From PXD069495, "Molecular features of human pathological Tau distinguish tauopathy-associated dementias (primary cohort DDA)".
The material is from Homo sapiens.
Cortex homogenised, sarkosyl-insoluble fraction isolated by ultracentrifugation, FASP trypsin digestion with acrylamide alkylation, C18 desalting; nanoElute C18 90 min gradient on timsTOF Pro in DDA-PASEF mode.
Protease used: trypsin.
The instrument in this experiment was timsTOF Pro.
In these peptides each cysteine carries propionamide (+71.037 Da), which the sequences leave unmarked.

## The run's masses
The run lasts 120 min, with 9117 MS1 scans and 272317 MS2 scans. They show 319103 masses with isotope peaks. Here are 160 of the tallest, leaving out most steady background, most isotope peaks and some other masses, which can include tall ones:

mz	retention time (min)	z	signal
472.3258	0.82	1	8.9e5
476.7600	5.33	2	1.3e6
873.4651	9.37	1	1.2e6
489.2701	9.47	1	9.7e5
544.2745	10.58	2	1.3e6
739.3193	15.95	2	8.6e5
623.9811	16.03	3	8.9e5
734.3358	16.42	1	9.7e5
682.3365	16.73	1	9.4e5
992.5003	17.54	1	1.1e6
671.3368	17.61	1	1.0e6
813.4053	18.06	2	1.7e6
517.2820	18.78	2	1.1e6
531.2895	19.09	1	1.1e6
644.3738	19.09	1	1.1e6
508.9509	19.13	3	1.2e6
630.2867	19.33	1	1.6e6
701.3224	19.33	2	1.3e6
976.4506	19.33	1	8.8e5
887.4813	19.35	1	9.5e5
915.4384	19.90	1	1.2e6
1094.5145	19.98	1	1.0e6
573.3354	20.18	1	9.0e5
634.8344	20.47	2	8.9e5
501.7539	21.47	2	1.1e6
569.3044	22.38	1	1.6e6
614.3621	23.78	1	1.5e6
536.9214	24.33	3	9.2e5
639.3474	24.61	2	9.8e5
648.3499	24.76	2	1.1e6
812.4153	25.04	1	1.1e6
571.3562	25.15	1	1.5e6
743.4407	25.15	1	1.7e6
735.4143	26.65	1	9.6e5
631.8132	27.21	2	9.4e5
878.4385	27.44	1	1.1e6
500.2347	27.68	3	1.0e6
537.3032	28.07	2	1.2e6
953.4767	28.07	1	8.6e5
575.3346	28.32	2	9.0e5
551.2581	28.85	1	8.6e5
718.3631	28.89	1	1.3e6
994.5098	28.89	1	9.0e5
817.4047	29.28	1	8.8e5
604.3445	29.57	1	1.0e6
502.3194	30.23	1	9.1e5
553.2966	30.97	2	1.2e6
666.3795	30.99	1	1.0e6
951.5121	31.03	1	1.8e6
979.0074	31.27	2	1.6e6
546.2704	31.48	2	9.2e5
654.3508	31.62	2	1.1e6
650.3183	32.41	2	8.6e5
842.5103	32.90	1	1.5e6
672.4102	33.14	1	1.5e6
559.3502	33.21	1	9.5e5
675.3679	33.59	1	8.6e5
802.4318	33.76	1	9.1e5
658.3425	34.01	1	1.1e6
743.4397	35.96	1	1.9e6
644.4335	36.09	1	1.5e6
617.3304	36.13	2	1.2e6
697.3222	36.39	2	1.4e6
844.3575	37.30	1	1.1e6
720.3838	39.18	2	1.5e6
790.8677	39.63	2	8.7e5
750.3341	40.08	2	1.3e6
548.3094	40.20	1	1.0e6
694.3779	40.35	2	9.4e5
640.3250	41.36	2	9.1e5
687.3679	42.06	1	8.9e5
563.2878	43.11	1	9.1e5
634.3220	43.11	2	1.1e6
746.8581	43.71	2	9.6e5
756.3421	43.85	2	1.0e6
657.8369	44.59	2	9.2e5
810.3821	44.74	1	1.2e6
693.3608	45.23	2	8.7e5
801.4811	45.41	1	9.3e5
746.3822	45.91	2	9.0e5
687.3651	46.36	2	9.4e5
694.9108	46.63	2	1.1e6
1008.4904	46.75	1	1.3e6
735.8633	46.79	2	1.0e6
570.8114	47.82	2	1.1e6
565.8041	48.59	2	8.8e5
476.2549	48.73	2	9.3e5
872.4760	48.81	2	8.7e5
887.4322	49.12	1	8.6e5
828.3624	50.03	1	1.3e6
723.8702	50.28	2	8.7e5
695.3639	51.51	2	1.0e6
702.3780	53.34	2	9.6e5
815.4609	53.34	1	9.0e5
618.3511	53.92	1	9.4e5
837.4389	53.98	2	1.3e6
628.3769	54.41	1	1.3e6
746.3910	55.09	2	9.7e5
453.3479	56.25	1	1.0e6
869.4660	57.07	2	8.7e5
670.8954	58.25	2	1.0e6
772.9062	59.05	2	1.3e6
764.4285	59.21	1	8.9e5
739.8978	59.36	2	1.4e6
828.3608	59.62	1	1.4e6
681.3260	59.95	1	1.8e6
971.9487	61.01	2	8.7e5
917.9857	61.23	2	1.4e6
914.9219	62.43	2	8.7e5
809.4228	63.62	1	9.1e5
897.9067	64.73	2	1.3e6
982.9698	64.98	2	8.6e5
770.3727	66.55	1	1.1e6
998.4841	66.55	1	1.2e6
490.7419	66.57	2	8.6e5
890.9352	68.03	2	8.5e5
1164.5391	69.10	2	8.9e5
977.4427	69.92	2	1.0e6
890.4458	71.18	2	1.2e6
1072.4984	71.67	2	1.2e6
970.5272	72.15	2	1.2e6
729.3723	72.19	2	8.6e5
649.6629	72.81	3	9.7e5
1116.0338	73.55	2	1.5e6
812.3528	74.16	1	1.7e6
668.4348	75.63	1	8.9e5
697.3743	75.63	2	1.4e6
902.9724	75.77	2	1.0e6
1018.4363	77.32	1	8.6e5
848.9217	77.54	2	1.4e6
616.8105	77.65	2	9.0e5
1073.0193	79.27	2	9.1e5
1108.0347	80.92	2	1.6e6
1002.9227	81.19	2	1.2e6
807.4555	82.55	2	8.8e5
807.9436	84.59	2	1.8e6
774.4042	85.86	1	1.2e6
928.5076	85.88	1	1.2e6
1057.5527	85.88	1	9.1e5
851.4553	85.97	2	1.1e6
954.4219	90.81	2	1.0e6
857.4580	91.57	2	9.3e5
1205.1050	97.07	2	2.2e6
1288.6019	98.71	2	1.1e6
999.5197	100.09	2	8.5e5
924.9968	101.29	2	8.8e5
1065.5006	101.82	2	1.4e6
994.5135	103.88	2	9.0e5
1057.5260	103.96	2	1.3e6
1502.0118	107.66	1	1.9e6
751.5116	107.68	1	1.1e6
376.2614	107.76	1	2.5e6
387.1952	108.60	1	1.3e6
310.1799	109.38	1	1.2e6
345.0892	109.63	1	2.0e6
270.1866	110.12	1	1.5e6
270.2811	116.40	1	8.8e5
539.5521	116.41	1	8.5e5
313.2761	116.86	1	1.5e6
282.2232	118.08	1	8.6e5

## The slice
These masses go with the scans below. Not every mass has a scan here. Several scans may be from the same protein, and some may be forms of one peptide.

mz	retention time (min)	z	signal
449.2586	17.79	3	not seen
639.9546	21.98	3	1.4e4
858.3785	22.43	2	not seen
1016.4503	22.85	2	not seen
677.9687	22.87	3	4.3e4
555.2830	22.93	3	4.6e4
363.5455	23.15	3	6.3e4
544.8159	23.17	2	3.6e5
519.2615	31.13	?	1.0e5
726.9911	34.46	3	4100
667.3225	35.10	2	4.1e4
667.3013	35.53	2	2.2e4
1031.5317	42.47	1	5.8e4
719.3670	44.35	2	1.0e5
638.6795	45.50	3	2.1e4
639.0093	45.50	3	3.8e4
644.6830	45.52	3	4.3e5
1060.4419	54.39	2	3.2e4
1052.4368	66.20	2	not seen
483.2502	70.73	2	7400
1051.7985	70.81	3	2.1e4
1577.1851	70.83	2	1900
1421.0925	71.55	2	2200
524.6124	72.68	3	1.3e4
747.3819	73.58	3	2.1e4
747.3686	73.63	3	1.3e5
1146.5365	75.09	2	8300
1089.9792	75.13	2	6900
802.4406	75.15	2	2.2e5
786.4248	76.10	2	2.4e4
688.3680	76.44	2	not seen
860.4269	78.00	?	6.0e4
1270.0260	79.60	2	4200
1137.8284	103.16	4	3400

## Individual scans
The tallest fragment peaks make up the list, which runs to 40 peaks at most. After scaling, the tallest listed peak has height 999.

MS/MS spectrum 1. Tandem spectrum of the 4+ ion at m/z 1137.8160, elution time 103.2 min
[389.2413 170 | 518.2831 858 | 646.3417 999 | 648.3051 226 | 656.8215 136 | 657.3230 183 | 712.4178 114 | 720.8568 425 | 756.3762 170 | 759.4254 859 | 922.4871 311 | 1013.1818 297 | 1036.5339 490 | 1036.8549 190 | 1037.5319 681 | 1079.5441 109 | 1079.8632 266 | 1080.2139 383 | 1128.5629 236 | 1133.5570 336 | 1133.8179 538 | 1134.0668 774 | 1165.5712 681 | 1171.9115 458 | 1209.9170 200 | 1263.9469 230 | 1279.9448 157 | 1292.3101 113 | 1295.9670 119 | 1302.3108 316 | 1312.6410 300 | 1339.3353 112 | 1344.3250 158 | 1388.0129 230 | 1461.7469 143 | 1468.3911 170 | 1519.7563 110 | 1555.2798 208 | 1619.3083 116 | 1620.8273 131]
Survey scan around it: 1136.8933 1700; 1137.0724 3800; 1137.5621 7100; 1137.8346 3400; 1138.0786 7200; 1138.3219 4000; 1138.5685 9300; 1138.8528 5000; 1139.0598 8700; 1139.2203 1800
Peak annotations: y3 +ELK (389.2413), y4 +E (518.2831), y5 +Q (646.3417), y6 +L (759.4254), y7 +Y (922.4871), y8 +N (1036.5339), y9 +E (1165.5712), y10 +F (1312.6410), y10^2+ (656.8215), y11^2+ +Q (720.8568), y12^2+ +A (756.3762), b7 (712.4178), b26^2+ (1461.7469), b27^3+ +D (1013.1818), b28^3+ +A (1036.8549), b29^3+ +Q (1079.5441), b30^3+ +F (1128.5629), b33^3+ +ENY (1263.9469), b35^3+ +LQ (1344.3250), y10-NH3^2+ (648.3051), prec-NH3^4+ (1133.5570), y10^2+ isotope (657.3230), prec-NH3^4+ isotope (1133.8179), prec-NH3^4+ 2nd isotope (1134.0668)
Peptide candidates:
- LTIVDAVGFGDQINKDESYRPIVDYIDAQFENYLQEELK | 90%

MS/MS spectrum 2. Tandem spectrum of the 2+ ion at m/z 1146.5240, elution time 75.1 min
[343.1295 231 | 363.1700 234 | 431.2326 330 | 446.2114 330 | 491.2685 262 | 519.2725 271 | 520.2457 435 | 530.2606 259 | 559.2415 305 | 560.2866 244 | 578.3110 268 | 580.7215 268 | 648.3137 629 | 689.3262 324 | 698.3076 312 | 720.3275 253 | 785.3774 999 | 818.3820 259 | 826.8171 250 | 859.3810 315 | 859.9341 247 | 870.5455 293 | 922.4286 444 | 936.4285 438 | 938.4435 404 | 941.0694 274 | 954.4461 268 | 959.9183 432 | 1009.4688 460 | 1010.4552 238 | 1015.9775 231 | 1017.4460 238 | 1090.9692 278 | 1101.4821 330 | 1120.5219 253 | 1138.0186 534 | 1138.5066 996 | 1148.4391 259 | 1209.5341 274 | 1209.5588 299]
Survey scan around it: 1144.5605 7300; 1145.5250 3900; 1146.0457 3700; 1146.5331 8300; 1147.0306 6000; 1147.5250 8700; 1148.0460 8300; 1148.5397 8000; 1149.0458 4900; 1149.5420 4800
Peak annotations: y4 (519.2725), y5 +E (648.3137), y6 +H (785.3774), y7 +H (922.4286), y8 +S (1009.4688), y10 +EA (1209.5341), y12^2+ +TE (720.3275), b8 (954.4461), b8-H2O (936.4285), prec-NH3^2+ (1138.0186), int FNT (363.1700)
Peptide candidates:
- LFNTTFETEEASHHEACVR | 90%

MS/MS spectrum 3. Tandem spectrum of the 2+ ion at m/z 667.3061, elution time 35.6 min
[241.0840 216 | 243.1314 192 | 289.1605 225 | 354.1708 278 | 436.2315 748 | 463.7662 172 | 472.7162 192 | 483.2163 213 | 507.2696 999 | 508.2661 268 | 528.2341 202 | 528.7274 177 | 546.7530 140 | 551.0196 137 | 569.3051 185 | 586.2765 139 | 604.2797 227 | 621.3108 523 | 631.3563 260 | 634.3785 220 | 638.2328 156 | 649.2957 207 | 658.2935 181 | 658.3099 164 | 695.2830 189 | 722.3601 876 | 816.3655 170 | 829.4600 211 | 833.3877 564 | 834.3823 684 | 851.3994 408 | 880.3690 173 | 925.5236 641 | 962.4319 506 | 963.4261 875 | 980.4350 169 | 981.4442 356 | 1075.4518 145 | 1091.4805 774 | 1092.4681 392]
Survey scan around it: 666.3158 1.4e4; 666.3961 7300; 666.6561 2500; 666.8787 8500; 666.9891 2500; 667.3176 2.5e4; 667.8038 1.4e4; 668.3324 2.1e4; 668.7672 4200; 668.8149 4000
Peak annotations: y2 +NR (289.1605), y3 +F (436.2315), y4 +A (507.2696), y5 +N (621.3108), y6 +T (722.3601), y7 +E(-18.01) (833.3877), y8 +E (962.4319), y9 +E (1091.4805), b2 +EL (243.1314), y5-NH3 (604.2797), y7-NH3 (816.3655), y8-H2O^2+ (472.7162), b3-H2O (354.1708), b4-H2O (483.2163), b6-H2O (695.2830), b8-H2O (880.3690), prec-H2O^2+ (658.2935), int EE(-18.01) (241.0840)
Peptide candidates:
- ELEEE(-18.01)TNAFNR | 45%
- ELEE(-18.01)ETNAFNR | 30%
- ELE(-18.01)EETNAFNR | 10%
The doubt is over which residue is modified.

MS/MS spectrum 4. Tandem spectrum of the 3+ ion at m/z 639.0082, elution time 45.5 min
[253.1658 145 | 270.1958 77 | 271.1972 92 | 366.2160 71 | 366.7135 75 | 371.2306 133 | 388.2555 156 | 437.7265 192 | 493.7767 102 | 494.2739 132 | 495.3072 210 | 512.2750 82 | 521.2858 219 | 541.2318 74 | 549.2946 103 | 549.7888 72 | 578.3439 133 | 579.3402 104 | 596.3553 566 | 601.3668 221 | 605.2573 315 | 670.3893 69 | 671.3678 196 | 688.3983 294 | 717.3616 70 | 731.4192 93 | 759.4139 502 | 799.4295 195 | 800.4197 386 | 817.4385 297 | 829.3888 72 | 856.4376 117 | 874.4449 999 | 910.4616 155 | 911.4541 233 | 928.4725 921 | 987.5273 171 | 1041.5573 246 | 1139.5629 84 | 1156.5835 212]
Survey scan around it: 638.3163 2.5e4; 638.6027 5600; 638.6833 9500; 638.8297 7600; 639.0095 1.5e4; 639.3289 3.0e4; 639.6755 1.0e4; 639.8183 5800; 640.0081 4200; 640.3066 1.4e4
Peak annotations: no ion series assigned
Peptide candidates: unidentified

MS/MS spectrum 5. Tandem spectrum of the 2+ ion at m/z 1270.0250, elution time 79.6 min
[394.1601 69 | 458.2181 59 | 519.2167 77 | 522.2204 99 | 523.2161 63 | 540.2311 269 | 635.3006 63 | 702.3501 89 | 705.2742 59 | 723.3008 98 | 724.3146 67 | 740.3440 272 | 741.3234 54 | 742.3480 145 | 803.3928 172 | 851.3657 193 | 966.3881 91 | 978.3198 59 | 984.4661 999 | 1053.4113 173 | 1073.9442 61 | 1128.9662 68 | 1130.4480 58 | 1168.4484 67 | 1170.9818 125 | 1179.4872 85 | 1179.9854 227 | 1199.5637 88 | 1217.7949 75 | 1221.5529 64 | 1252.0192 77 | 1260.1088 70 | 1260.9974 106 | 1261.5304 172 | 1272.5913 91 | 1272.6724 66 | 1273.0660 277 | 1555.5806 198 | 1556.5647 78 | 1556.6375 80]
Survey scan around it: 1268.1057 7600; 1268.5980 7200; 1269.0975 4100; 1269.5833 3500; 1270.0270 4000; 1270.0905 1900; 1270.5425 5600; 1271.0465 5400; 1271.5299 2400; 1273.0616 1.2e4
Peak annotations: y4 (540.2311), y6 +SL (740.3440), y8 +PF (984.4661), y10 +SQ (1199.5637), b4 (519.2167), b6 +GF (723.3008), b7 +Q (851.3657), b8 +D (966.3881), b9 +S (1053.4113), b10 +D (1168.4484), b14 (1555.5806), y3-H2O (394.1601), y4-H2O (522.2204), y5-H2O (635.3006), y14-NH3 (1556.6375), prec-H2O^2+ (1260.9974), prec-NH3^2+ (1261.5304), int PFSLQE (702.3501)
Peptide candidates:
- LEEM(+15.99)GFQDSDGDSQPFSLQETY | 90%

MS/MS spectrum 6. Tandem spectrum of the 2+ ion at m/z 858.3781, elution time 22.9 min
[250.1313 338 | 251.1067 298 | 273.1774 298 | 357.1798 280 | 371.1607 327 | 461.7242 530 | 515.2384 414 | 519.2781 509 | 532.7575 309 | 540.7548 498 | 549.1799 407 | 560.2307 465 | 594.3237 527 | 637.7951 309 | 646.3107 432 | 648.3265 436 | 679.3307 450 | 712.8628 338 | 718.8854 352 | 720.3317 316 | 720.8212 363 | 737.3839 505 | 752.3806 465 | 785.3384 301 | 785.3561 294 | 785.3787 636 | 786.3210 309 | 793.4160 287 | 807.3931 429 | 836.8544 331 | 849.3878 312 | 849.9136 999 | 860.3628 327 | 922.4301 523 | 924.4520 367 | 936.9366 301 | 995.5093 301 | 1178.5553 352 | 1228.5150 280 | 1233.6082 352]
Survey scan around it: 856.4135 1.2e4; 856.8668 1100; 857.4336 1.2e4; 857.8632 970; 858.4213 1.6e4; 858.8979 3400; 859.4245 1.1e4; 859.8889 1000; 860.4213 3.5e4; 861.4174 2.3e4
Compared with scan 2, the neutral mass is about 576.29 Da lighter. The peaks in common include that scan's y4, y5, y6, y7 and y12^2+.
Peak annotations: y4 (519.2781), y5 +E (648.3265), y6 +H (785.3787), y7 +H (922.4301), y7^2+ (461.7242), y9^2+ +AS (540.7548), y12^2+ +TEE (720.3317), prec-H2O^2+ (849.3878)
Peptide candidates:
- FETEEASHHEACVR | 80%
- anything else | 20%

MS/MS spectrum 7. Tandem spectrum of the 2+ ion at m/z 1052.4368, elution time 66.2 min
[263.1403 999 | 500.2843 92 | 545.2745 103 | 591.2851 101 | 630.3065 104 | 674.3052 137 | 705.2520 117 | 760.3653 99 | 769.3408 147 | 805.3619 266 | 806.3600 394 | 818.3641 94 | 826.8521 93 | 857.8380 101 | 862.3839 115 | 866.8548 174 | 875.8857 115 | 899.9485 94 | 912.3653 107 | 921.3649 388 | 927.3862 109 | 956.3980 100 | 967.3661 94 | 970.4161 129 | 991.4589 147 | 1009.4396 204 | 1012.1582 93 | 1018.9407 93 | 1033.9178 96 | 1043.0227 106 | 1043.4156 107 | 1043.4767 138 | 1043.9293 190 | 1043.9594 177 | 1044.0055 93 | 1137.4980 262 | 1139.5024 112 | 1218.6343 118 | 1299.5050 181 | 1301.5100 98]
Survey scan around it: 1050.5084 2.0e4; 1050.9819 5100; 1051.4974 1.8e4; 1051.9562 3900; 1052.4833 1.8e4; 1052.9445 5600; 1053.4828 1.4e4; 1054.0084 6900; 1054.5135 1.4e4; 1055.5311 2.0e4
Peak annotations: y2 +PF (263.1403), y9 (967.3661), y12 +GFQ (1299.5050), b4 (545.2745), b5 +E (674.3052), b6 +M (805.3619), b7 +G (862.3839), b8 +F (1009.4396), b9 +Q (1137.4980), b16^2+ (921.3649), y17-H2O^2+ (956.3980), b16-H2O^2+ (912.3653), prec-H2O^2+ (1043.4156), prec-NH3^2+ (1043.9293)
Peptide candidates:
- CKLEEMGFQDSDGDSQPF | 90%

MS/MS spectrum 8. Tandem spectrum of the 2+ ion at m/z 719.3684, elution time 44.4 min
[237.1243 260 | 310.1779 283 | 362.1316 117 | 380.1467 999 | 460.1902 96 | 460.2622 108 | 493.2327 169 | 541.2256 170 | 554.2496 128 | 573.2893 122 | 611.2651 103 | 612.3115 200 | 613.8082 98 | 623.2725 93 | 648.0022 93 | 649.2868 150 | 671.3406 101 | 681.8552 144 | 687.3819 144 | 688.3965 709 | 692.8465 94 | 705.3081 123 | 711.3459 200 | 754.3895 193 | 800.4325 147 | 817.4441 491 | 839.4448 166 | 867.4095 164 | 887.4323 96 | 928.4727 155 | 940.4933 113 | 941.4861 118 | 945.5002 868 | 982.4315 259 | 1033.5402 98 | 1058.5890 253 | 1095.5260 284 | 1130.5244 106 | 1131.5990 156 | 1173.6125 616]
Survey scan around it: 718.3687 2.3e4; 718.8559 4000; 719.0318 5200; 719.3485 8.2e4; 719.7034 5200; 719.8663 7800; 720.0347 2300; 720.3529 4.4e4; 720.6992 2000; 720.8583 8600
Peak annotations: y6 (688.3965), y7 +E (817.4441), y8 +Q (945.5002), y9 +L (1058.5890), y10 +D (1173.6125), b3 +TYD (380.1467), b4 +L (493.2327), y8-NH3 (928.4727), b3-H2O (362.1316), a2 (237.1243)
Peptide candidates:
- TYDLQESNVQLK | 90%

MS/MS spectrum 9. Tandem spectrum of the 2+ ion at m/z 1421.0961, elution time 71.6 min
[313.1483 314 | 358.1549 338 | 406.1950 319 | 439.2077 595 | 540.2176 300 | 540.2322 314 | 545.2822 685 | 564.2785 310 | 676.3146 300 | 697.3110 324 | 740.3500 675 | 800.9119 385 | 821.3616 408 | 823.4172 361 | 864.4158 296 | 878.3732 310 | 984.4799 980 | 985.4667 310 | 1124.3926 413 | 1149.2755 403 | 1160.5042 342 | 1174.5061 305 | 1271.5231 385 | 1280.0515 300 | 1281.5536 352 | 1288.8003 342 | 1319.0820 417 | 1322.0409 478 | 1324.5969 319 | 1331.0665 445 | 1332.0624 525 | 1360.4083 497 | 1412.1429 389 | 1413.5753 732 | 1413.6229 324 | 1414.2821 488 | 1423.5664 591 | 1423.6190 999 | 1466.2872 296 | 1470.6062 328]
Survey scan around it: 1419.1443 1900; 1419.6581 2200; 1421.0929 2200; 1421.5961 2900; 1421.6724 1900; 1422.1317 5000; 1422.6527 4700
Relative to scan 5, this peptide measures about 302.14 Da heavier. The peaks in common include that scan's y4, y6 and y8. Moved by the same mass: that scan's b4 to 821.3616 (b6 here), b10 to 1470.6062 (b12 here).
Peak annotations: y4 (540.2322), y6 +SL (740.3500), y8 +PF (984.4799), b4 (545.2822), b6 +EM(+15.99) (821.3616), b12 (1470.6062), b22^2+ (1280.0515)
Peptide candidates:
- CKLEEM(+15.99)GFQDSDGDSQPFSLQETY | 90%

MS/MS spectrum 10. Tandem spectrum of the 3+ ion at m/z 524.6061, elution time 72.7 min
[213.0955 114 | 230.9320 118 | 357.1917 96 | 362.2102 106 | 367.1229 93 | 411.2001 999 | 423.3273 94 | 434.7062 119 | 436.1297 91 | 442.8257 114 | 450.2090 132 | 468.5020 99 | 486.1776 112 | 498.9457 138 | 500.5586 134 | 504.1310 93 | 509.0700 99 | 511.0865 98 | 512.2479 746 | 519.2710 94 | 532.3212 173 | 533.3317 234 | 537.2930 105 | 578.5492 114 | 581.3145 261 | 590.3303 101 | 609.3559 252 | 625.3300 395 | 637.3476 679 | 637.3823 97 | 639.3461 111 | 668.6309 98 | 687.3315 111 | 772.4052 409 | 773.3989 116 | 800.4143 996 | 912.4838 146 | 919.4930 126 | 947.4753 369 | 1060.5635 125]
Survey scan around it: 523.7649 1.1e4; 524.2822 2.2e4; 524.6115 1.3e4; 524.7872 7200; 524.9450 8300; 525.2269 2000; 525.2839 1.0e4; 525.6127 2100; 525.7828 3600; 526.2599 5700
Peak annotations: y2 +GH (213.0955), y4 +PT (411.2001), y5 +T (512.2479), y6 +I (625.3300), y7 +F (772.4052), b5 (637.3476), b6 +Y (800.4143), b7 +F (947.4753), b8 +I (1060.5635), b9^2+ +T (581.3145), a5 (609.3559), a7 (919.4930), int FIT (362.2102)
Peptide candidates:
- IHVCLYFITPTGH | 99%

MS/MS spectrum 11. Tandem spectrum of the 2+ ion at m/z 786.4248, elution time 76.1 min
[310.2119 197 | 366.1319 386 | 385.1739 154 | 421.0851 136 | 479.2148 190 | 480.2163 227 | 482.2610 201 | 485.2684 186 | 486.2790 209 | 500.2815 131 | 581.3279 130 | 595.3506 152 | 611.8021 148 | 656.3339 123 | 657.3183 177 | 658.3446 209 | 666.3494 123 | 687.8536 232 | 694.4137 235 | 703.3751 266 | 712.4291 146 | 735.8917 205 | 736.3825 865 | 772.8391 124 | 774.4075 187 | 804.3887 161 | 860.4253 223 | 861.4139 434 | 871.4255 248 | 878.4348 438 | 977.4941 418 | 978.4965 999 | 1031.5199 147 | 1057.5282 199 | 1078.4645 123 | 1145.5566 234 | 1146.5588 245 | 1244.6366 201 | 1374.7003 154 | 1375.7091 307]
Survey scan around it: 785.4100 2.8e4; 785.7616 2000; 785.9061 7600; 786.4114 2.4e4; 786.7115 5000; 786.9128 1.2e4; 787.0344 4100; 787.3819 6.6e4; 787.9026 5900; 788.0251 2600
Peak annotations: y8 (878.4348), y9 +V (977.4941), y11 +D(-18.01)A (1145.5566), y12 +V (1244.6366), b6 (595.3506), b7 +V (694.4137), y4-NH3 (485.2684), y6-H2O (656.3339), y6-NH3 (657.3183), y7-NH3 (804.3887), y8-H2O (860.4253), y8-NH3 (861.4139), y10-NH3 (1031.5199), b3-H2O (310.2119), y11 isotope (1146.5588)
Peptide candidates:
- LTIVD(-18.01)AVGFGDQINK | 35%
- anything else | 65%

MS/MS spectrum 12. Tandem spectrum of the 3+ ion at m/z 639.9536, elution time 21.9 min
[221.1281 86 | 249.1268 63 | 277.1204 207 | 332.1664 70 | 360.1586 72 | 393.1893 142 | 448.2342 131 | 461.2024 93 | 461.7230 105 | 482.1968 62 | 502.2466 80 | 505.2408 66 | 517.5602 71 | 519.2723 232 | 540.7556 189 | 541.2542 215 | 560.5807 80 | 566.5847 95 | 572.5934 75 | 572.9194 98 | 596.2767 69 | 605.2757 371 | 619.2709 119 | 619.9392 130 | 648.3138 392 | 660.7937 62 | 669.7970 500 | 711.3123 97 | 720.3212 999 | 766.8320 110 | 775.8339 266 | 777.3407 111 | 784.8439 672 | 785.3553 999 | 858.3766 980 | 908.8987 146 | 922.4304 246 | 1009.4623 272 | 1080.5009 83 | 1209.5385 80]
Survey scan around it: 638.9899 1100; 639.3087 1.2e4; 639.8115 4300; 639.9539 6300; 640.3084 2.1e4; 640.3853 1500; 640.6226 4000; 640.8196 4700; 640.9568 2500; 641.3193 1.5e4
Against scan 2, the neutral mass is about 374.19 Da lighter. Shared peaks include that scan's y4, y5, y7, y8, y10 and y12^2+.
Peak annotations: y3 +CVR (448.2342), y4 +A (519.2723), y5 +E (648.3138), y6^2+ +H (393.1893), y7 +H (922.4304), y7^2+ (461.7230), y8 +S (1009.4623), y8^2+ (505.2408), y9 +A (1080.5009), y9^2+ (540.7556), y10 +E (1209.5385), y10^2+ (605.2757), y11^2+ +E (669.7970), y12^2+ +T (720.3212), y13^2+ +E (784.8439), y14^2+ +F (858.3766), y15^2+ +T (908.8987), y4-NH3 (502.2466), y10-H2O^2+ (596.2767), y11-H2O^2+ (660.7937), y12-H2O^2+ (711.3123), y13-H2O^2+ (775.8339), b4-H2O (461.2024), int FE (277.1204), y9^2+ isotope (541.2542)
Peptide candidates:
- TTFETEEASHHEACVR | 99%

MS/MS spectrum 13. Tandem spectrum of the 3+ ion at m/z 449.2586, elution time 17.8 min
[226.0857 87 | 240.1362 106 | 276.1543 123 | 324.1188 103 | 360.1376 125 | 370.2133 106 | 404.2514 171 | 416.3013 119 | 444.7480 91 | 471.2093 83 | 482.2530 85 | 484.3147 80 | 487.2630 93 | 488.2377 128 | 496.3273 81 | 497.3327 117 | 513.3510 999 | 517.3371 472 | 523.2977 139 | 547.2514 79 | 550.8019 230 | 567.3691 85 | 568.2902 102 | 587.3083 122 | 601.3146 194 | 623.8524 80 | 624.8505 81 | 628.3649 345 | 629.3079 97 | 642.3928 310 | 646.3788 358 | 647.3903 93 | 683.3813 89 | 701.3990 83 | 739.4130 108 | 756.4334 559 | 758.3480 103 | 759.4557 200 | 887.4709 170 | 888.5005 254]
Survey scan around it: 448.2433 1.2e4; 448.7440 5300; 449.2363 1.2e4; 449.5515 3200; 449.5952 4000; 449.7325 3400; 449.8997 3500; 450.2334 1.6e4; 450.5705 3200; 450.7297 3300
Peak annotations: y2 +EK (276.1543), y3 +K (404.2514), y4 +L (517.3371), y5 +E (646.3788), y6 +L (759.4557), y7 +E (888.5005), y7^2+ (444.7480), y10^2+ +KET (623.8524), b5 (587.3083), y5-H2O (628.3649), y9-H2O^2+ (550.8019), int LELK (484.3147), int KETE (488.2377)
Peptide candidates:
- VKETELELKEK | 99%

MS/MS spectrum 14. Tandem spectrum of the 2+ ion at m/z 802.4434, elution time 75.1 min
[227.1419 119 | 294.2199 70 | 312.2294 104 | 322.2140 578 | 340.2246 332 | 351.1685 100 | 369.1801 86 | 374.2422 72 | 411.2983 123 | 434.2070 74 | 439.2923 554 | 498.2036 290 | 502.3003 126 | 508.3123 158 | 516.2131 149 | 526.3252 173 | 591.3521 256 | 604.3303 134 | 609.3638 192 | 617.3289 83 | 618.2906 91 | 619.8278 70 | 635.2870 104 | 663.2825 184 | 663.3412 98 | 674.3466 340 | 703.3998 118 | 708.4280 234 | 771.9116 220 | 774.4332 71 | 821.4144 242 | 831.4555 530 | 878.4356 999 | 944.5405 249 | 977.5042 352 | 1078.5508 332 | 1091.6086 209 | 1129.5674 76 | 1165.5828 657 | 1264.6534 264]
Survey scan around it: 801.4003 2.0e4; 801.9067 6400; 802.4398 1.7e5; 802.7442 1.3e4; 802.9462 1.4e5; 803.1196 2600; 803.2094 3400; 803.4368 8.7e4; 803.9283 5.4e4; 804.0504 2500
Peak annotations: no ion series assigned
Peptide candidates: no confident match

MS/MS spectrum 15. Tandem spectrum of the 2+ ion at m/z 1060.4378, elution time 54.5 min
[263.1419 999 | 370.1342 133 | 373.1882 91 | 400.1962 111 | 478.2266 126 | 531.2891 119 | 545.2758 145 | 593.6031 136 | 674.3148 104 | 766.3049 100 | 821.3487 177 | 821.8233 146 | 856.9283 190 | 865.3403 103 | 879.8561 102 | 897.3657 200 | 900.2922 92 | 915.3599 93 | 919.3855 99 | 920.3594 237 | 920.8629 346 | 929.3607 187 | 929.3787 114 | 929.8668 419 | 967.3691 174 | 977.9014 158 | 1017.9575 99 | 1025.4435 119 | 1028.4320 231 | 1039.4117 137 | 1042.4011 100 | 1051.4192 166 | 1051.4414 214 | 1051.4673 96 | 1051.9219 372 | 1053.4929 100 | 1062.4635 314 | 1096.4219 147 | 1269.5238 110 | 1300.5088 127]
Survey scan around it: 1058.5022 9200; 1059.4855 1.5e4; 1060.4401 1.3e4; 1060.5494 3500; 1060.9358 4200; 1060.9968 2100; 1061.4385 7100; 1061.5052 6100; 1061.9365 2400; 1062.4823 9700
Relative to scan 7, the neutral mass is about 16.00 Da heavier. The peaks in common include that scan's b4, b5, y2 and y9. Moved by the same mass, divided by the ion's charge: scan 7's b6 to 821.3487, b8 to 1025.4435, b16^2+ to 929.3607.
Peak annotations: y2 +PF (263.1419), y4 +SQ (478.2266), y9 (967.3691), b4 (545.2758), b5 +E (674.3148), b6 +M(+15.99) (821.3487), b8 +GF (1025.4435), b14^2+ (821.8233), b15^2+ +S (865.3403), b16^2+ +Q (929.3607), b17^2+ +P (977.9014), y3-H2O (373.1882), b16-H2O^2+ (920.3594), b16-NH3^2+ (920.8629), prec-CH4SO^2+ (1028.4320), prec-H2O^2+ (1051.4192), prec-NH3^2+ (1051.9219)
Peptide candidates:
- CKLEEM(+15.99)GFQDSDGDSQPF | 99%

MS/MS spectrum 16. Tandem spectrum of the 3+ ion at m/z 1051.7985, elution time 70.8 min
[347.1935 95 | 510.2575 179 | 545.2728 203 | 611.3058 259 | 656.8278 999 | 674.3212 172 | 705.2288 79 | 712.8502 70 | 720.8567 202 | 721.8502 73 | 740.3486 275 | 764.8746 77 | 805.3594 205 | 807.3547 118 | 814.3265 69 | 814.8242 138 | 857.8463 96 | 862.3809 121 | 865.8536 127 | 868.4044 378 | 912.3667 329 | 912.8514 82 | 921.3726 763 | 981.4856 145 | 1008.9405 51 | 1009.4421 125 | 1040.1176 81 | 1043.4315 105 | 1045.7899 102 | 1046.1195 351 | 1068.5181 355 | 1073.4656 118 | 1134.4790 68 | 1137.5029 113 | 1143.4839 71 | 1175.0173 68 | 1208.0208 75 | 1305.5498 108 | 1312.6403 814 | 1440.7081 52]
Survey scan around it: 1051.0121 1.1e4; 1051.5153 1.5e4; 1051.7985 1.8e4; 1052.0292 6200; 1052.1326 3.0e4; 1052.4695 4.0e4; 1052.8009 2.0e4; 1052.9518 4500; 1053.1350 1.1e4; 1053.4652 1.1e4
Compared with scan 7, the neutral mass is about 1049.51 Da heavier. Shared peaks include scan 7's b4, b5, b6, b7, b8, b9 and b16^2+. Moved by the same mass: scan 7's y2 to 1312.6403 (y11 here).
Peak annotations: y3 +EAK (347.1935), y4 +Y (510.2575), y5 +T (611.3058), y6 +E (740.3486), y7 +Q (868.4044), y8 +L (981.4856), y9 +S (1068.5181), y11 +PF (1312.6403), y11^2+ (656.8278), y12 +Q (1440.7081), y12^2+ (720.8567), y18^2+ (1008.9405), y21^2+ +GFQ (1175.0173), b4 (545.2728), b5 +E (674.3212), b6 +M (805.3594), b7 +G (862.3809), b8 +F (1009.4421), b9 +Q (1137.5029), b16^2+ (921.3726), b18^2+ +PF (1043.4315), b20^2+ +SL (1143.4839), b16-H2O^2+ (912.3667), b16-NH3^2+ (912.8514), b20-H2O^2+ (1134.4790), prec-H2O^3+ (1045.7899), prec-NH3^3+ (1046.1195)
Peptide candidates:
- CKLEEMGFQDSDGDSQPFSLQETYEAK | 99%

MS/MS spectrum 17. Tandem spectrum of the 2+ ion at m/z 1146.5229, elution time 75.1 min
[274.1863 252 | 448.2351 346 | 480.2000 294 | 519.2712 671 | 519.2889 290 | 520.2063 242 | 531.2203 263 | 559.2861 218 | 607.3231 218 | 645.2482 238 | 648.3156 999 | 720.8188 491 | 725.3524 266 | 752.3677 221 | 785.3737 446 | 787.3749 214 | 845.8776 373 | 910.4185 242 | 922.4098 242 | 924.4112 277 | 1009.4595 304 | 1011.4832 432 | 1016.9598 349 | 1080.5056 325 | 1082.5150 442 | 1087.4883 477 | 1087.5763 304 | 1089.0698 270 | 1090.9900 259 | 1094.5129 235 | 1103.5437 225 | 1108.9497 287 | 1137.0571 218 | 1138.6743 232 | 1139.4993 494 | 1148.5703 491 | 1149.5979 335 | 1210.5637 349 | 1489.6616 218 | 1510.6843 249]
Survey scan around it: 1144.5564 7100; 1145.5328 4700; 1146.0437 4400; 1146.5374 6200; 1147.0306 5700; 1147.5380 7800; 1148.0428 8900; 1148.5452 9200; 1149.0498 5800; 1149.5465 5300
The same precursor as scan 2 and at about the same time. Shared peaks include that scan's y4, y5, y6 and y8.
Peak annotations: y2 +VR (274.1863), y3 +C (448.2351), y4 +A (519.2712), y5 +E (648.3156), y6 +H (785.3737), y8 +SH (1009.4595), y9 +A (1080.5056), b5-H2O (559.2861), b13-H2O (1489.6616)
Peptide candidates:
- LFNTTFETEEASHHEACVR | 90%

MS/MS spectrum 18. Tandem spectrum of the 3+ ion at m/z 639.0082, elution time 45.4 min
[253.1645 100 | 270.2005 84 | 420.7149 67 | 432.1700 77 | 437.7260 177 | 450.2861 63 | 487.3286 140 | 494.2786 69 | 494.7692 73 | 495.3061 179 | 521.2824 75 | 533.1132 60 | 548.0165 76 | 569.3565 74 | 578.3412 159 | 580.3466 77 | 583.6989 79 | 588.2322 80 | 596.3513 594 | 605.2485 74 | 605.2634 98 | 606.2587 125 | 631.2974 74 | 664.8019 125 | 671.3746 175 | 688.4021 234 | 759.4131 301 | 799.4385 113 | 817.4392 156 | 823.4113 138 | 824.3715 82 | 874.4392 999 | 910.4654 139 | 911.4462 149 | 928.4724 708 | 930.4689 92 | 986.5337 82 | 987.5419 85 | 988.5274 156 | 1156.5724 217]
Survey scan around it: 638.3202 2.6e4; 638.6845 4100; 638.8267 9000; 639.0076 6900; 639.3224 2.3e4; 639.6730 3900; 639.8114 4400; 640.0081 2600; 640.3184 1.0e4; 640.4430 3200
Peak annotations: no ion series assigned
Peptide candidates: none found

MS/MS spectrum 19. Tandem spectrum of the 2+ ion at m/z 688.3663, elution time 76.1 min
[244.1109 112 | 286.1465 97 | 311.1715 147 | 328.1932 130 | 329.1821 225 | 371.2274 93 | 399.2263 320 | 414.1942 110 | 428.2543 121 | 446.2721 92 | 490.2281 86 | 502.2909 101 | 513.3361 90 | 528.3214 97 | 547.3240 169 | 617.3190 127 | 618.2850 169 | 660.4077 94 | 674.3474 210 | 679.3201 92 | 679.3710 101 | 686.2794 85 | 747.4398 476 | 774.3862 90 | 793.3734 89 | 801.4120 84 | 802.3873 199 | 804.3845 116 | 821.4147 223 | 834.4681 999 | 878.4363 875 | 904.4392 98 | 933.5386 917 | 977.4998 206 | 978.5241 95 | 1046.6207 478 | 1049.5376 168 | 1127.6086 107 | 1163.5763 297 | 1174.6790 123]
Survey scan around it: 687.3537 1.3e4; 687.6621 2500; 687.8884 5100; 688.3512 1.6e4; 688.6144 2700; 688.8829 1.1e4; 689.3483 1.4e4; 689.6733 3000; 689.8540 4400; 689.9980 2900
Peak annotations: y4 (502.2909), y5 +D (617.3190), y6 +G (674.3474), y7 +F (821.4147), y8 +G (878.4363), y9 +V (977.4998), y11 +DA (1163.5763), b3 +IVD (328.1932), b4 +A (399.2263), y7-NH3 (804.3845), a4 (371.2274), prec-H2O^2+ (679.3710)
Peptide candidates:
- IVDAVGFGDQINK | 99%

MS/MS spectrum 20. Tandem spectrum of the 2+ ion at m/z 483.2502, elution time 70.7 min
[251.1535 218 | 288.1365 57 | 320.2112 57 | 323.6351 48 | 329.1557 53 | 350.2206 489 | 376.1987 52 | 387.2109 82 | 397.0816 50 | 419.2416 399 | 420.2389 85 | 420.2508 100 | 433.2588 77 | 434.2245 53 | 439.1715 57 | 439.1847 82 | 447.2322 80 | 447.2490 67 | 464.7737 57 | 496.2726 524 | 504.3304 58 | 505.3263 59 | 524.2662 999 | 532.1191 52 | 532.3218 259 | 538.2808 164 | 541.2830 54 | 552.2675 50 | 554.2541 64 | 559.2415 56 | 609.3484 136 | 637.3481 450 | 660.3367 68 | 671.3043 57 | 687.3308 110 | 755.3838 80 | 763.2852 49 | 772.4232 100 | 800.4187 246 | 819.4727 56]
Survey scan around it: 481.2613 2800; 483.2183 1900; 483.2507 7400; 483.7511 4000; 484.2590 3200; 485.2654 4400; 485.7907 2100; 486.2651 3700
Peak annotations: y2 +YF (329.1557), b2 +IH (251.1535), b3 +V (350.2206), b4 +C (524.2662), b5 +L (637.3481), b6 +Y (800.4187), a4 (496.2726), a6 (772.4232), int VCL (387.2109)
Peptide candidates:
- IHVCLYF | 90%

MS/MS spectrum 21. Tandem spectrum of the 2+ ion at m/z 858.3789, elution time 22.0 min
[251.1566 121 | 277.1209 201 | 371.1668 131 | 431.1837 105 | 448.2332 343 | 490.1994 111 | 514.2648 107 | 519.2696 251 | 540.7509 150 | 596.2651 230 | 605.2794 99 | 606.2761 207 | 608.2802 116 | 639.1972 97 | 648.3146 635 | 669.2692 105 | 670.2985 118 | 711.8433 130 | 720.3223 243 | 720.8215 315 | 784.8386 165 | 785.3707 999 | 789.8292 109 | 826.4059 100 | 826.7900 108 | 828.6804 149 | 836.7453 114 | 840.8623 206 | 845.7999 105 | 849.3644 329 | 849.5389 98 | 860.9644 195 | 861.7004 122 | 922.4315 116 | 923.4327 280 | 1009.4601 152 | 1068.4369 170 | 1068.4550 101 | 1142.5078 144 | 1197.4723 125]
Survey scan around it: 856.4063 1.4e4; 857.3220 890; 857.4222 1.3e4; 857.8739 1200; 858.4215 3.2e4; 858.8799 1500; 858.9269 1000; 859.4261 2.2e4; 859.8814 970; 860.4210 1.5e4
Against scan 12, this peptide measures about 202.10 Da lighter. The peaks in common include that scan's y4, y5, y7, y8, y9^2+, y10^2+, y12^2+ and y13^2+.
Peak annotations: y3 +CVR (448.2332), y4 +A (519.2696), y5 +E (648.3146), y6 +H (785.3707), y7 +H (922.4315), y8 +S (1009.4601), y9^2+ +A (540.7509), y10^2+ +E (605.2794), y12^2+ +TE (720.3223), y13^2+ +E (784.8386), b2 +FE (277.1209), b9 (1068.4369), b10 +E (1197.4723), y10-H2O^2+ (596.2651), prec-H2O^2+ (849.3644), y12^2+ isotope (720.8215)
Peptide candidates:
- FETEEASHHEACVR | 99%

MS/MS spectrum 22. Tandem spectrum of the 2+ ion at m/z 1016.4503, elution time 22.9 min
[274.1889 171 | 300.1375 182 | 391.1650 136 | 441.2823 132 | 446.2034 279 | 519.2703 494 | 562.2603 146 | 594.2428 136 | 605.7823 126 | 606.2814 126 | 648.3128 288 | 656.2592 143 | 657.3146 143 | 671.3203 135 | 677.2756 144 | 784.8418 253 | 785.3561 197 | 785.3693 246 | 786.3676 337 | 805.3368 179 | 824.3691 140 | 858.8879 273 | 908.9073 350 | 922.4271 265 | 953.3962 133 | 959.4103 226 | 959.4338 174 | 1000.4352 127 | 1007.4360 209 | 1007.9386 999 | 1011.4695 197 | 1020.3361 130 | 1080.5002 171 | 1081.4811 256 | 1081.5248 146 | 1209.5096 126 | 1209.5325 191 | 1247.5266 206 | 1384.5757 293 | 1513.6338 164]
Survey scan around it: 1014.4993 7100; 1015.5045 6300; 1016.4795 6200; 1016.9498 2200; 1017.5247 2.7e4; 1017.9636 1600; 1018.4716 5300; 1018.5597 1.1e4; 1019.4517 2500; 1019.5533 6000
Compared with scan 12, the neutral mass is about 114.05 Da heavier. Shared peaks include that scan's y4, y5, y7, y9, y10, y13^2+ and y15^2+.
Peak annotations: y2 +VR (274.1889), y4 +AC (519.2703), y5 +E (648.3128), y6 +H (785.3693), y7 +H (922.4271), y9 +AS (1080.5002), y10 +E (1209.5325), y13^2+ +ETE (784.8418), y15^2+ +TF (908.9073), y16^2+ +T (959.4338), b11 (1247.5266), b12 +H (1384.5757), b13 +E (1513.6338), b4-H2O (446.2034), b6-NH3 (677.2756), b7-H2O (805.3368), prec-H2O^2+ (1007.4360), prec-NH3^2+ (1007.9386)
Peptide candidates:
- NTTFETEEASHHEACVR | 99%

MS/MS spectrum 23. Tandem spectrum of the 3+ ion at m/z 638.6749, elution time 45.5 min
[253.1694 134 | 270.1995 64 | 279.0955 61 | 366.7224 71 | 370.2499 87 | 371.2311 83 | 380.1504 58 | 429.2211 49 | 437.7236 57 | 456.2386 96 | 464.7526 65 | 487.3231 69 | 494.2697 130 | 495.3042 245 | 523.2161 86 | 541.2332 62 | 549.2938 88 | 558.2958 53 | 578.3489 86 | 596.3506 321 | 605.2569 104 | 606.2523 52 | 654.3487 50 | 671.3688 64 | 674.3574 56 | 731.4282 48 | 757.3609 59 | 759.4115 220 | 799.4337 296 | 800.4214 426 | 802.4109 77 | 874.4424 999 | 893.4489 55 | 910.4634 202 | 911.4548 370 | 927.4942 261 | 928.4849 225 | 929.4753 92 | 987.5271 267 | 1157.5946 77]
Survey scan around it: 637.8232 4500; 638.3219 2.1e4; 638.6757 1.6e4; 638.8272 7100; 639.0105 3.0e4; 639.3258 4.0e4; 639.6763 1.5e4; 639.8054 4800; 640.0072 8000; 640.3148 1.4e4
Peak annotations: y4 (487.3231), y7 +E(-18.01)SN (799.4337), y8 +Q (927.4942), b4 (495.3042), b5 +T (596.3506), b6 +Y (759.4115), b7 +D (874.4424), b7^2+ (437.7236), b8 +L (987.5271), b8^2+ (494.2697), b9^2+ +Q (558.2958), y3-NH3 (371.2311), y6-NH3 (671.3688), y8-NH3 (910.4634), b2-NH3 (253.1694), b5-H2O (578.3489), b9-H2O^2+ (549.2938), int YD (279.0955), int PQTYD (605.2569)
Peptide candidates:
- LRPQTYDLQE(-18.01)SNVQLK | 30%
- LRPQTYDLQES(-18.01)NVQLK | 10%
- anything else | 60%
The doubt is over which residue is modified.

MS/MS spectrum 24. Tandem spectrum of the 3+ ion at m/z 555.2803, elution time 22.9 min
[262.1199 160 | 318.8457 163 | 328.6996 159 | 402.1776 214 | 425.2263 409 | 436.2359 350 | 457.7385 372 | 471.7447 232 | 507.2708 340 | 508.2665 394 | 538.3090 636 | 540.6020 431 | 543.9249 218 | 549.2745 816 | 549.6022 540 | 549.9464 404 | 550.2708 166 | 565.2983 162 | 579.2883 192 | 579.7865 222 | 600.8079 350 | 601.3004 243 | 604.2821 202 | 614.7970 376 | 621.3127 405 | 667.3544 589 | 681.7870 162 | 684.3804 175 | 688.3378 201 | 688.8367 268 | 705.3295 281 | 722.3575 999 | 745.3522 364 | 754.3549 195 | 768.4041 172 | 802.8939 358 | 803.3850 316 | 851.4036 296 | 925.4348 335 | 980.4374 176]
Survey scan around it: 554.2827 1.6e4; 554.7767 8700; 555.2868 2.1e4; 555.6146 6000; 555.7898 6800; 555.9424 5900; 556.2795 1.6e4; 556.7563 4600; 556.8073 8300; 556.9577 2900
Peak annotations: y3 +FNR (436.2359), y4 +A (507.2708), y5 +N (621.3127), y6 +T (722.3575), y7 +E (851.4036), y8 +E (980.4374), y12^2+ (754.3549), b5 (684.3804), b7^2+ +EE (471.7447), b9^2+ +TN (579.2883), b10^2+ +A (614.7970), b11^2+ +F (688.3378), b12^2+ +N (745.3522), y5-NH3 (604.2821), y6-NH3 (705.3295), b3-NH3 (425.2263), b4-NH3 (538.3090), b5-NH3 (667.3544), b7-NH3 (925.4348), prec-H2O^3+ (549.2745), prec-NH3^3+ (549.6022), int FN (262.1199), b9^2+ isotope (579.7865), b11^2+ isotope (688.8367)
Peptide candidates:
- RRELEEETNAFNR | 99%

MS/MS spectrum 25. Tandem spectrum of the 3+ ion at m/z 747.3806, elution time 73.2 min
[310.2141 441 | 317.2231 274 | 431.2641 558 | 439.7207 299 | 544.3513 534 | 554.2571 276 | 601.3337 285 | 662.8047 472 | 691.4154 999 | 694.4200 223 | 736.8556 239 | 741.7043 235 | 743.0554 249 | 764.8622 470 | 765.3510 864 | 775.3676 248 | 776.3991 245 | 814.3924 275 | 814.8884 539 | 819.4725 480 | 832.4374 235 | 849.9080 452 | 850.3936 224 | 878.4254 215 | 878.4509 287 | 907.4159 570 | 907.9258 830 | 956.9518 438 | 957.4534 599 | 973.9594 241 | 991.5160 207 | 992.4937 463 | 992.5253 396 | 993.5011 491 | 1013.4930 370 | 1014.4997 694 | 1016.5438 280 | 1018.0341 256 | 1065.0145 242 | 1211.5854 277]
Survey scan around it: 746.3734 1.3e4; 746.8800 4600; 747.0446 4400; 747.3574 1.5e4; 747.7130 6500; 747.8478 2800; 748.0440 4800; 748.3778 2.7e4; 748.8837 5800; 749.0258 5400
Peak annotations: y4 (554.2571), y11^2+ (662.8047), y13^2+ +GF (764.8622), y14^2+ +V (814.3924), y15^2+ +A (849.9080), y16^2+ +D (907.4159), y17^2+ +V (956.9518), y18^2+ +I (1013.4930), b3-H2O (310.2141), b7-H2O (694.4200), prec-NH3^3+ (741.7043), y17^2+ isotope (957.4534)
Peptide candidates:
- LTIVDAVGFGDQINKDESYR | 90%

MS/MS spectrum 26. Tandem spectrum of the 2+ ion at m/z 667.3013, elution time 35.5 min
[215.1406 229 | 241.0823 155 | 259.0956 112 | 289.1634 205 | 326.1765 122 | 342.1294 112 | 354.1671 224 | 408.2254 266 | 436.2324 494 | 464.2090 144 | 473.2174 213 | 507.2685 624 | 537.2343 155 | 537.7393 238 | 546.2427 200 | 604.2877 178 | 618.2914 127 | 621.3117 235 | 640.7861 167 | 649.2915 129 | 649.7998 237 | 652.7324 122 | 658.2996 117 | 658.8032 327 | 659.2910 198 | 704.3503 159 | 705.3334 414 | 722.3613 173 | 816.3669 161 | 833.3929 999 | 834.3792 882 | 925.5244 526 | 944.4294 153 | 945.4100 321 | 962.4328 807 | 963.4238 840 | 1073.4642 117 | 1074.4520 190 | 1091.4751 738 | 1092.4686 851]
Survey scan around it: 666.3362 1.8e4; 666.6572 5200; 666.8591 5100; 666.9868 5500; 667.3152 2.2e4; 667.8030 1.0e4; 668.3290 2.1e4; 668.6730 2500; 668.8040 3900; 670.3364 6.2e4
Against scan 24, the neutral mass is about 330.23 Da lighter. The peaks in common include scan 24's y3, y4, y5 and y6.
Peak annotations: y2 +NR (289.1634), y3 +F (436.2324), y4 +A (507.2685), y5 +N (621.3117), y6 +T (722.3613), y7 +E(-18.01) (833.3929), y8 +E (962.4328), y9 +E (1091.4751), y9^2+ (546.2427), y5-NH3 (604.2877), y6-H2O (704.3503), y6-NH3 (705.3334), y7-NH3 (816.3669), y8-H2O (944.4294), y8-NH3 (945.4100), y9-H2O (1073.4642), y9-NH3 (1074.4520), y9-H2O^2+ (537.2343), b3-H2O (354.1671), a2 (215.1406), prec-H2O^2+ (658.2996), int EE(-18.01) (241.0823), int EE (259.0956), int EE(-18.01)T (342.1294)
Peptide candidates:
- ELEEE(-18.01)TNAFNR | 65%
- ELEEET(-18.01)NAFNR | 20%
The doubt is over which residue is modified.

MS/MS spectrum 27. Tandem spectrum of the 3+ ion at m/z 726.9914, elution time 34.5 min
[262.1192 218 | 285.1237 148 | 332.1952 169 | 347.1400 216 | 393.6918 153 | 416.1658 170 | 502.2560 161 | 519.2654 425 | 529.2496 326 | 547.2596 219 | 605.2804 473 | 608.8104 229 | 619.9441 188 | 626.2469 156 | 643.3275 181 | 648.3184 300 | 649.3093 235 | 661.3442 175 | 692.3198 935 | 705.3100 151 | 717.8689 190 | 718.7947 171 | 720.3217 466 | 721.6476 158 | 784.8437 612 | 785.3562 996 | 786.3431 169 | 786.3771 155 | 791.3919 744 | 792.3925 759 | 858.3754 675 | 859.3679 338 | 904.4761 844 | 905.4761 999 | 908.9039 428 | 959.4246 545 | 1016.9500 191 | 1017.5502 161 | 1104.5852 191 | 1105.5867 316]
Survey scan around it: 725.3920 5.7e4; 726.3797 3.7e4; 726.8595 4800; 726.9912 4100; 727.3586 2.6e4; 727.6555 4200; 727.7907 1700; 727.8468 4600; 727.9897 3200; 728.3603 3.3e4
Compared with scan 2, this peptide measures about 113.08 Da lighter. The peaks in common include that scan's y4, y5 and y12^2+.
Peak annotations: y4 (519.2654), y5 +E (648.3184), y10^2+ (605.2804), y12^2+ +TE (720.3217), y13^2+ +E (784.8437), y14^2+ +F (858.3754), y15^2+ +T (908.9039), y16^2+ +T (959.4246), b2 +FN (262.1192)
Peptide candidates:
- FNTTFETEEASHHEACVR | 90%

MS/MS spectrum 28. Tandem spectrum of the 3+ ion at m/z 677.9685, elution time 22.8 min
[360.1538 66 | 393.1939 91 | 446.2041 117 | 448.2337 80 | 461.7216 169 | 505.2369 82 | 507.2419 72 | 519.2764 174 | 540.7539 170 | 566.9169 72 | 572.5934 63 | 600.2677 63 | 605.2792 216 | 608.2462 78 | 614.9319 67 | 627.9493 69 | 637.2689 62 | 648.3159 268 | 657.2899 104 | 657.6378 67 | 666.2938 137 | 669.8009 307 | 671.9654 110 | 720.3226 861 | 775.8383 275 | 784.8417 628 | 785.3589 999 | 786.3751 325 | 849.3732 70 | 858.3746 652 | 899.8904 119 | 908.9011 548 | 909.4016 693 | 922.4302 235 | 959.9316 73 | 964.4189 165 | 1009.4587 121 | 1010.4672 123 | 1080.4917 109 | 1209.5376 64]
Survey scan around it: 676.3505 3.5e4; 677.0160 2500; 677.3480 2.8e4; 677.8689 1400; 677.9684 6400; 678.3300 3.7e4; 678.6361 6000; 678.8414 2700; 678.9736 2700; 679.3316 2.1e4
The same neutral mass as scan 22, at another charge and at about the same time. Recurring here: scan 22's y4, y5, y6, y7, y9, y10, y13^2+ and y15^2+.
Peak annotations: y3 +CVR (448.2337), y4 +A (519.2764), y5 +E (648.3159), y6 +H (785.3589), y6^2+ (393.1939), y7 +H (922.4302), y7^2+ (461.7216), y8 +S (1009.4587), y8^2+ (505.2369), y9 +A (1080.4917), y9^2+ (540.7539), y10 +E (1209.5376), y10^2+ (605.2792), y11^2+ +E (669.8009), y12^2+ +T (720.3226), y13^2+ +E (784.8417), y14^2+ +F (858.3746), y15^2+ +T (908.9011), y13-H2O^2+ (775.8383), y14-H2O^2+ (849.3732), y15-H2O^2+ (899.8904), b4-H2O (446.2041), prec-H2O^3+ (671.9654), y15^2+ isotope (909.4016), y8 isotope (1010.4672)
Peptide candidates:
- NTTFETEEASHHEACVR | 99%

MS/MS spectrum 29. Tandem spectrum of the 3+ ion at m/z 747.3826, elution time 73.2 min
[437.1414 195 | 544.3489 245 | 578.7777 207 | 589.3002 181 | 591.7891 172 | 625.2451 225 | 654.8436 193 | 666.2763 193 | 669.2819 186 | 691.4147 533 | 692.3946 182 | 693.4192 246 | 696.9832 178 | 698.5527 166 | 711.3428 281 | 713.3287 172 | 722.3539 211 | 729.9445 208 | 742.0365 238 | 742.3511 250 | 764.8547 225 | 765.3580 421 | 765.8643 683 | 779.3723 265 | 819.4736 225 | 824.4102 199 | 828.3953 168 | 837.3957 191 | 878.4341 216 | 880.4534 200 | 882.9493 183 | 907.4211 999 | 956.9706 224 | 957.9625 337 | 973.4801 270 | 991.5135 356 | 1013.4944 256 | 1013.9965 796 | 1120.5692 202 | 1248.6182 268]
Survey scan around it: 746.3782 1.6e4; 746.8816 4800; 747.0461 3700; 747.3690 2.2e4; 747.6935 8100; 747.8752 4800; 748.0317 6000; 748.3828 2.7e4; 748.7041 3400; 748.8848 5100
The same precursor as scan 25 and at about the same time. Recurring here: scan 25's y13^2+, y16^2+, y17^2+ and y18^2+.
Peak annotations: y5 (669.2819), y13^2+ (764.8547), y16^2+ +DAV (907.4211), y17^2+ +V (956.9706), y18^2+ +I (1013.4944), y6-H2O (779.3723), prec^2+ (1120.5692)
Peptide candidates:
- LTIVDAVGFGDQINKDESYR | 85%
- anything else | 15%

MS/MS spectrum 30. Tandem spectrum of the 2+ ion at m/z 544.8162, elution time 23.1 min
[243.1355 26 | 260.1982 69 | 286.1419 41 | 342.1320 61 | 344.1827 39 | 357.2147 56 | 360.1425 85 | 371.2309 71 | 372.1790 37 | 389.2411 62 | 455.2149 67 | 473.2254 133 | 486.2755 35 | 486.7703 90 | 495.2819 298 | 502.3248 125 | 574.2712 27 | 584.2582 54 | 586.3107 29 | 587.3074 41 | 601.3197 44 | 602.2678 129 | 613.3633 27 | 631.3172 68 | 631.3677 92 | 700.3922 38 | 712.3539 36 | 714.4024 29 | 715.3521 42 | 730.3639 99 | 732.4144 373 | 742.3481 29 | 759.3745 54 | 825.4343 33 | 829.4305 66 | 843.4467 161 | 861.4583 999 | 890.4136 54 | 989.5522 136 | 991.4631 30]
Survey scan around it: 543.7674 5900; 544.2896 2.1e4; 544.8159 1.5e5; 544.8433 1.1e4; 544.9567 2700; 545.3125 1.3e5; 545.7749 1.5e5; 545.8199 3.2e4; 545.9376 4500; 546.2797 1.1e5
Against scan 13, the neutral mass is about 257.14 Da lighter. Shared peaks include scan 13's b5. Moved by the same mass, divided by the ion's charge: scan 13's y4 to 260.1982 (y2 here), y5 to 389.2411 (y3 here), y6 to 502.3248 (y4 here), y7 to 631.3677 (y5 here), y10^2+ to 495.2819 (y8^2+ here).
Peak annotations: y2 +LK (260.1982), y3 +E (389.2411), y4 +L (502.3248), y5 +E (631.3677), y6 +T (732.4144), y7 +E (861.4583), y8 +K (989.5522), y8^2+ (495.2819), b3 +VKE (357.2147), b5 +TE (587.3074), b6 +L (700.3922), b7 +E (829.4305), y3-H2O (371.2309), y5-H2O (613.3633), y6-H2O (714.4024), y7-H2O (843.4467), y8-H2O^2+ (486.2755), y8-NH3^2+ (486.7703), int EL (243.1355), int ETE-H2O (342.1320), int TEL (344.1827), int ETE (360.1425), int ELE (372.1790), int ETEL (473.2254)
Peptide candidates:
- VKETELELK | 99%
Likely co-fragmented peptide: VTMQNLNDR (2+, m/z 545.77): b5 (574.2712), y5 (631.3172), y6 (759.3745), y7 (890.4136), y8 (991.4631)

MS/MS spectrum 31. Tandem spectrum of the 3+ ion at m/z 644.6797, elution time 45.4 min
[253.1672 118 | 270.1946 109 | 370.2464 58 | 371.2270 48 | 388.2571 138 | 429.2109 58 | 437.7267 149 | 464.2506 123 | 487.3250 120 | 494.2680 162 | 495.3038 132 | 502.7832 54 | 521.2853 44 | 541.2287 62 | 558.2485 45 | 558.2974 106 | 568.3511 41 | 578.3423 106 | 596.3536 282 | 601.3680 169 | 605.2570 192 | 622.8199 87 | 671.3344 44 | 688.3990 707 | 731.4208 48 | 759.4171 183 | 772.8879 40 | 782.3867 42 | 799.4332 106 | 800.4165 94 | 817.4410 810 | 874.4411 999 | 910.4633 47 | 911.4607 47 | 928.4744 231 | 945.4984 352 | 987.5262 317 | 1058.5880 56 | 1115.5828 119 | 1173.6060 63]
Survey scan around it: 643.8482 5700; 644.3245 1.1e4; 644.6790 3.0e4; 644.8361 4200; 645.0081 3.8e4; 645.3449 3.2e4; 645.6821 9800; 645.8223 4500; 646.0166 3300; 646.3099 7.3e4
Compared with scan 8, this peptide measures about 494.30 Da heavier. Shared peaks include scan 8's y6, y7, y8, y9 and y10. Shifted by that mass: that scan's b3 to 874.4411 (b7 here), b4 to 987.5262 (b8 here).
Peak annotations: y3 +QLK (388.2571), y4 +V (487.3250), y5 +N (601.3680), y6 +S (688.3990), y7 +E (817.4410), y8 +Q (945.4984), y9 +L (1058.5880), y10 +D (1173.6060), b2 +LR (270.1946), b4 +PQ (495.3038), b5 +T (596.3536), b6 +Y (759.4171), b7 +D (874.4411), b7^2+ (437.7267), b8 +L (987.5262), b8^2+ (494.2680), b9 +Q (1115.5828), b9^2+ (558.2974), b10^2+ +E (622.8199), b13^2+ +SNV (772.8879), y3-H2O (370.2464), y3-NH3 (371.2270), y7-H2O (799.4332), y7-NH3 (800.4165), y8-NH3 (928.4744), y8-H2O^2+ (464.2506), y9-NH3^2+ (521.2853), b2-NH3 (253.1672), b5-H2O (578.3423), b7-NH3^2+ (429.2109), a6 (731.4208), int PQTYD (605.2570)
Peptide candidates:
- LRPQTYDLQESNVQLK | 99%

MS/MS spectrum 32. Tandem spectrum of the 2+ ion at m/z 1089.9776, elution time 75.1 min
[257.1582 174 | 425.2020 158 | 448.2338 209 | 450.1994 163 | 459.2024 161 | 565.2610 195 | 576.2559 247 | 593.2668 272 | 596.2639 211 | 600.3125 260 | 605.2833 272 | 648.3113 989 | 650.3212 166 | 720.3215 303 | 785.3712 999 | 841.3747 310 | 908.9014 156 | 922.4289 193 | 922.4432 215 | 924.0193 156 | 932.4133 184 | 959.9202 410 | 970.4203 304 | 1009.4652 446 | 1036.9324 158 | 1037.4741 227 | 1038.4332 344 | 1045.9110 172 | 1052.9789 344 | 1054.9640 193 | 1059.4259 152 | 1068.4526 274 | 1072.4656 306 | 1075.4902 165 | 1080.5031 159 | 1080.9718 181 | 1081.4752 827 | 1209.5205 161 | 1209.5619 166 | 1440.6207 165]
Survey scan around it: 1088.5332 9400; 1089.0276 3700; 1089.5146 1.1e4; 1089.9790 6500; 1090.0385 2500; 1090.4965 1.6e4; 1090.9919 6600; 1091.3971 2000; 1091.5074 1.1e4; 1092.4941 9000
Same neutral mass as scan 27, at another charge, but 41 min later. The peaks in common include that scan's y5, y10^2+, y12^2+ and y15^2+.
Peak annotations: y3 +CVR (448.2338), y5 +EA (648.3113), y6 +H (785.3712), y7 +H (922.4289), y8 +S (1009.4652), y9 +A (1080.5031), y10 +E (1209.5619), y10^2+ (605.2833), y12^2+ +TE (720.3215), y15^2+ +TFE (908.9014), b7 (841.3747), b8 +E (970.4203), y2-NH3 (257.1582), y10-H2O^2+ (596.2639), b5-H2O (593.2668), prec-H2O^2+ (1080.9718), prec-NH3^2+ (1081.4752)
Peptide candidates:
- FNTTFETEEASHHEACVR | 99%

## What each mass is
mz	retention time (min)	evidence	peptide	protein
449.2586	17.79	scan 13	VKETELELKEK	SEPTIN8
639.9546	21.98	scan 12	TTFETEEASHHEACVR	SEPTIN8
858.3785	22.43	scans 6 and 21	FETEEASHHEACVR	SEPTIN8
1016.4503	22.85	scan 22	NTTFETEEASHHEACVR	SEPTIN8
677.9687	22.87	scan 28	NTTFETEEASHHEACVR	SEPTIN8
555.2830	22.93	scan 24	RRELEEETNAFNR	SEPTIN8
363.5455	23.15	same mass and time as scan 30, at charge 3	VKETELELK	SEPTIN8
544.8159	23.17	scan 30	VKETELELK	SEPTIN8
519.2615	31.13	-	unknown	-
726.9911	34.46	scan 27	FNTTFETEEASHHEACVR	SEPTIN8
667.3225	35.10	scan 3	ELEEE(-18.01)TNAFNR (site uncertain)	SEPTIN8
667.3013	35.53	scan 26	ELEEE(-18.01)TNAFNR (site uncertain)	SEPTIN8
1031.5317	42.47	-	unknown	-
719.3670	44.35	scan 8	TYDLQESNVQLK	SEPTIN8
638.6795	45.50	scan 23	LRPQTYDLQE(-18.01)SNVQLK (only a guess)	SEPTIN8, if the peptide is right
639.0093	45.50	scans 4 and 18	unknown	-
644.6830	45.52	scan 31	LRPQTYDLQESNVQLK	SEPTIN8
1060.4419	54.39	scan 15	CKLEEM(+15.99)GFQDSDGDSQPF	SEPTIN8
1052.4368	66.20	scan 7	CKLEEMGFQDSDGDSQPF	SEPTIN8
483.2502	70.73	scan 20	IHVCLYF	SEPTIN8 (or a close relative)
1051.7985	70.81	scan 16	CKLEEMGFQDSDGDSQPFSLQETYEAK	SEPTIN8
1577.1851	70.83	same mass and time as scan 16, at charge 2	CKLEEMGFQDSDGDSQPFSLQETYEAK	SEPTIN8
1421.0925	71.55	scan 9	CKLEEM(+15.99)GFQDSDGDSQPFSLQETY	SEPTIN8
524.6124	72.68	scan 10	IHVCLYFITPTGH	SEPTIN8
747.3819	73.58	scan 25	LTIVDAVGFGDQINKDESYR	SEPTIN8
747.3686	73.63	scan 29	LTIVDAVGFGDQINKDESYR	SEPTIN8
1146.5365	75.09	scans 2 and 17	LFNTTFETEEASHHEACVR	SEPTIN8
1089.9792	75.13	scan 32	FNTTFETEEASHHEACVR	SEPTIN8
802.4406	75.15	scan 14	unknown	-
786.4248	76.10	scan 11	LTIVD(-18.01)AVGFGDQINK (only a guess)	SEPTIN8, if the peptide is right
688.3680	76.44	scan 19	IVDAVGFGDQINK	SEPTIN8
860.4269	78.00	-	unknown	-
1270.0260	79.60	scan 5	LEEM(+15.99)GFQDSDGDSQPFSLQETY	SEPTIN8
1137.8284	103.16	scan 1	LTIVDAVGFGDQINKDESYRPIVDYIDAQFENYLQEELK	SEPTIN8

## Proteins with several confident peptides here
- Scans 1, 2, 3, 5, 7, 8, 9, 10, 12, 13, 15, 16, 17, 19, 20, 21, 22, 24, 25, 26, 27, 28, 29, 30, 31 and 32: 20 peptides of Septin-8 (SEPTIN8, Q92599). These scans cover residues 64-137, 150-162, 303-329, 352-362 and 388-400 of its 483 residues. 1 of the peptides could also come from a close relative. Scans 6, 11 and 23 may belong here too.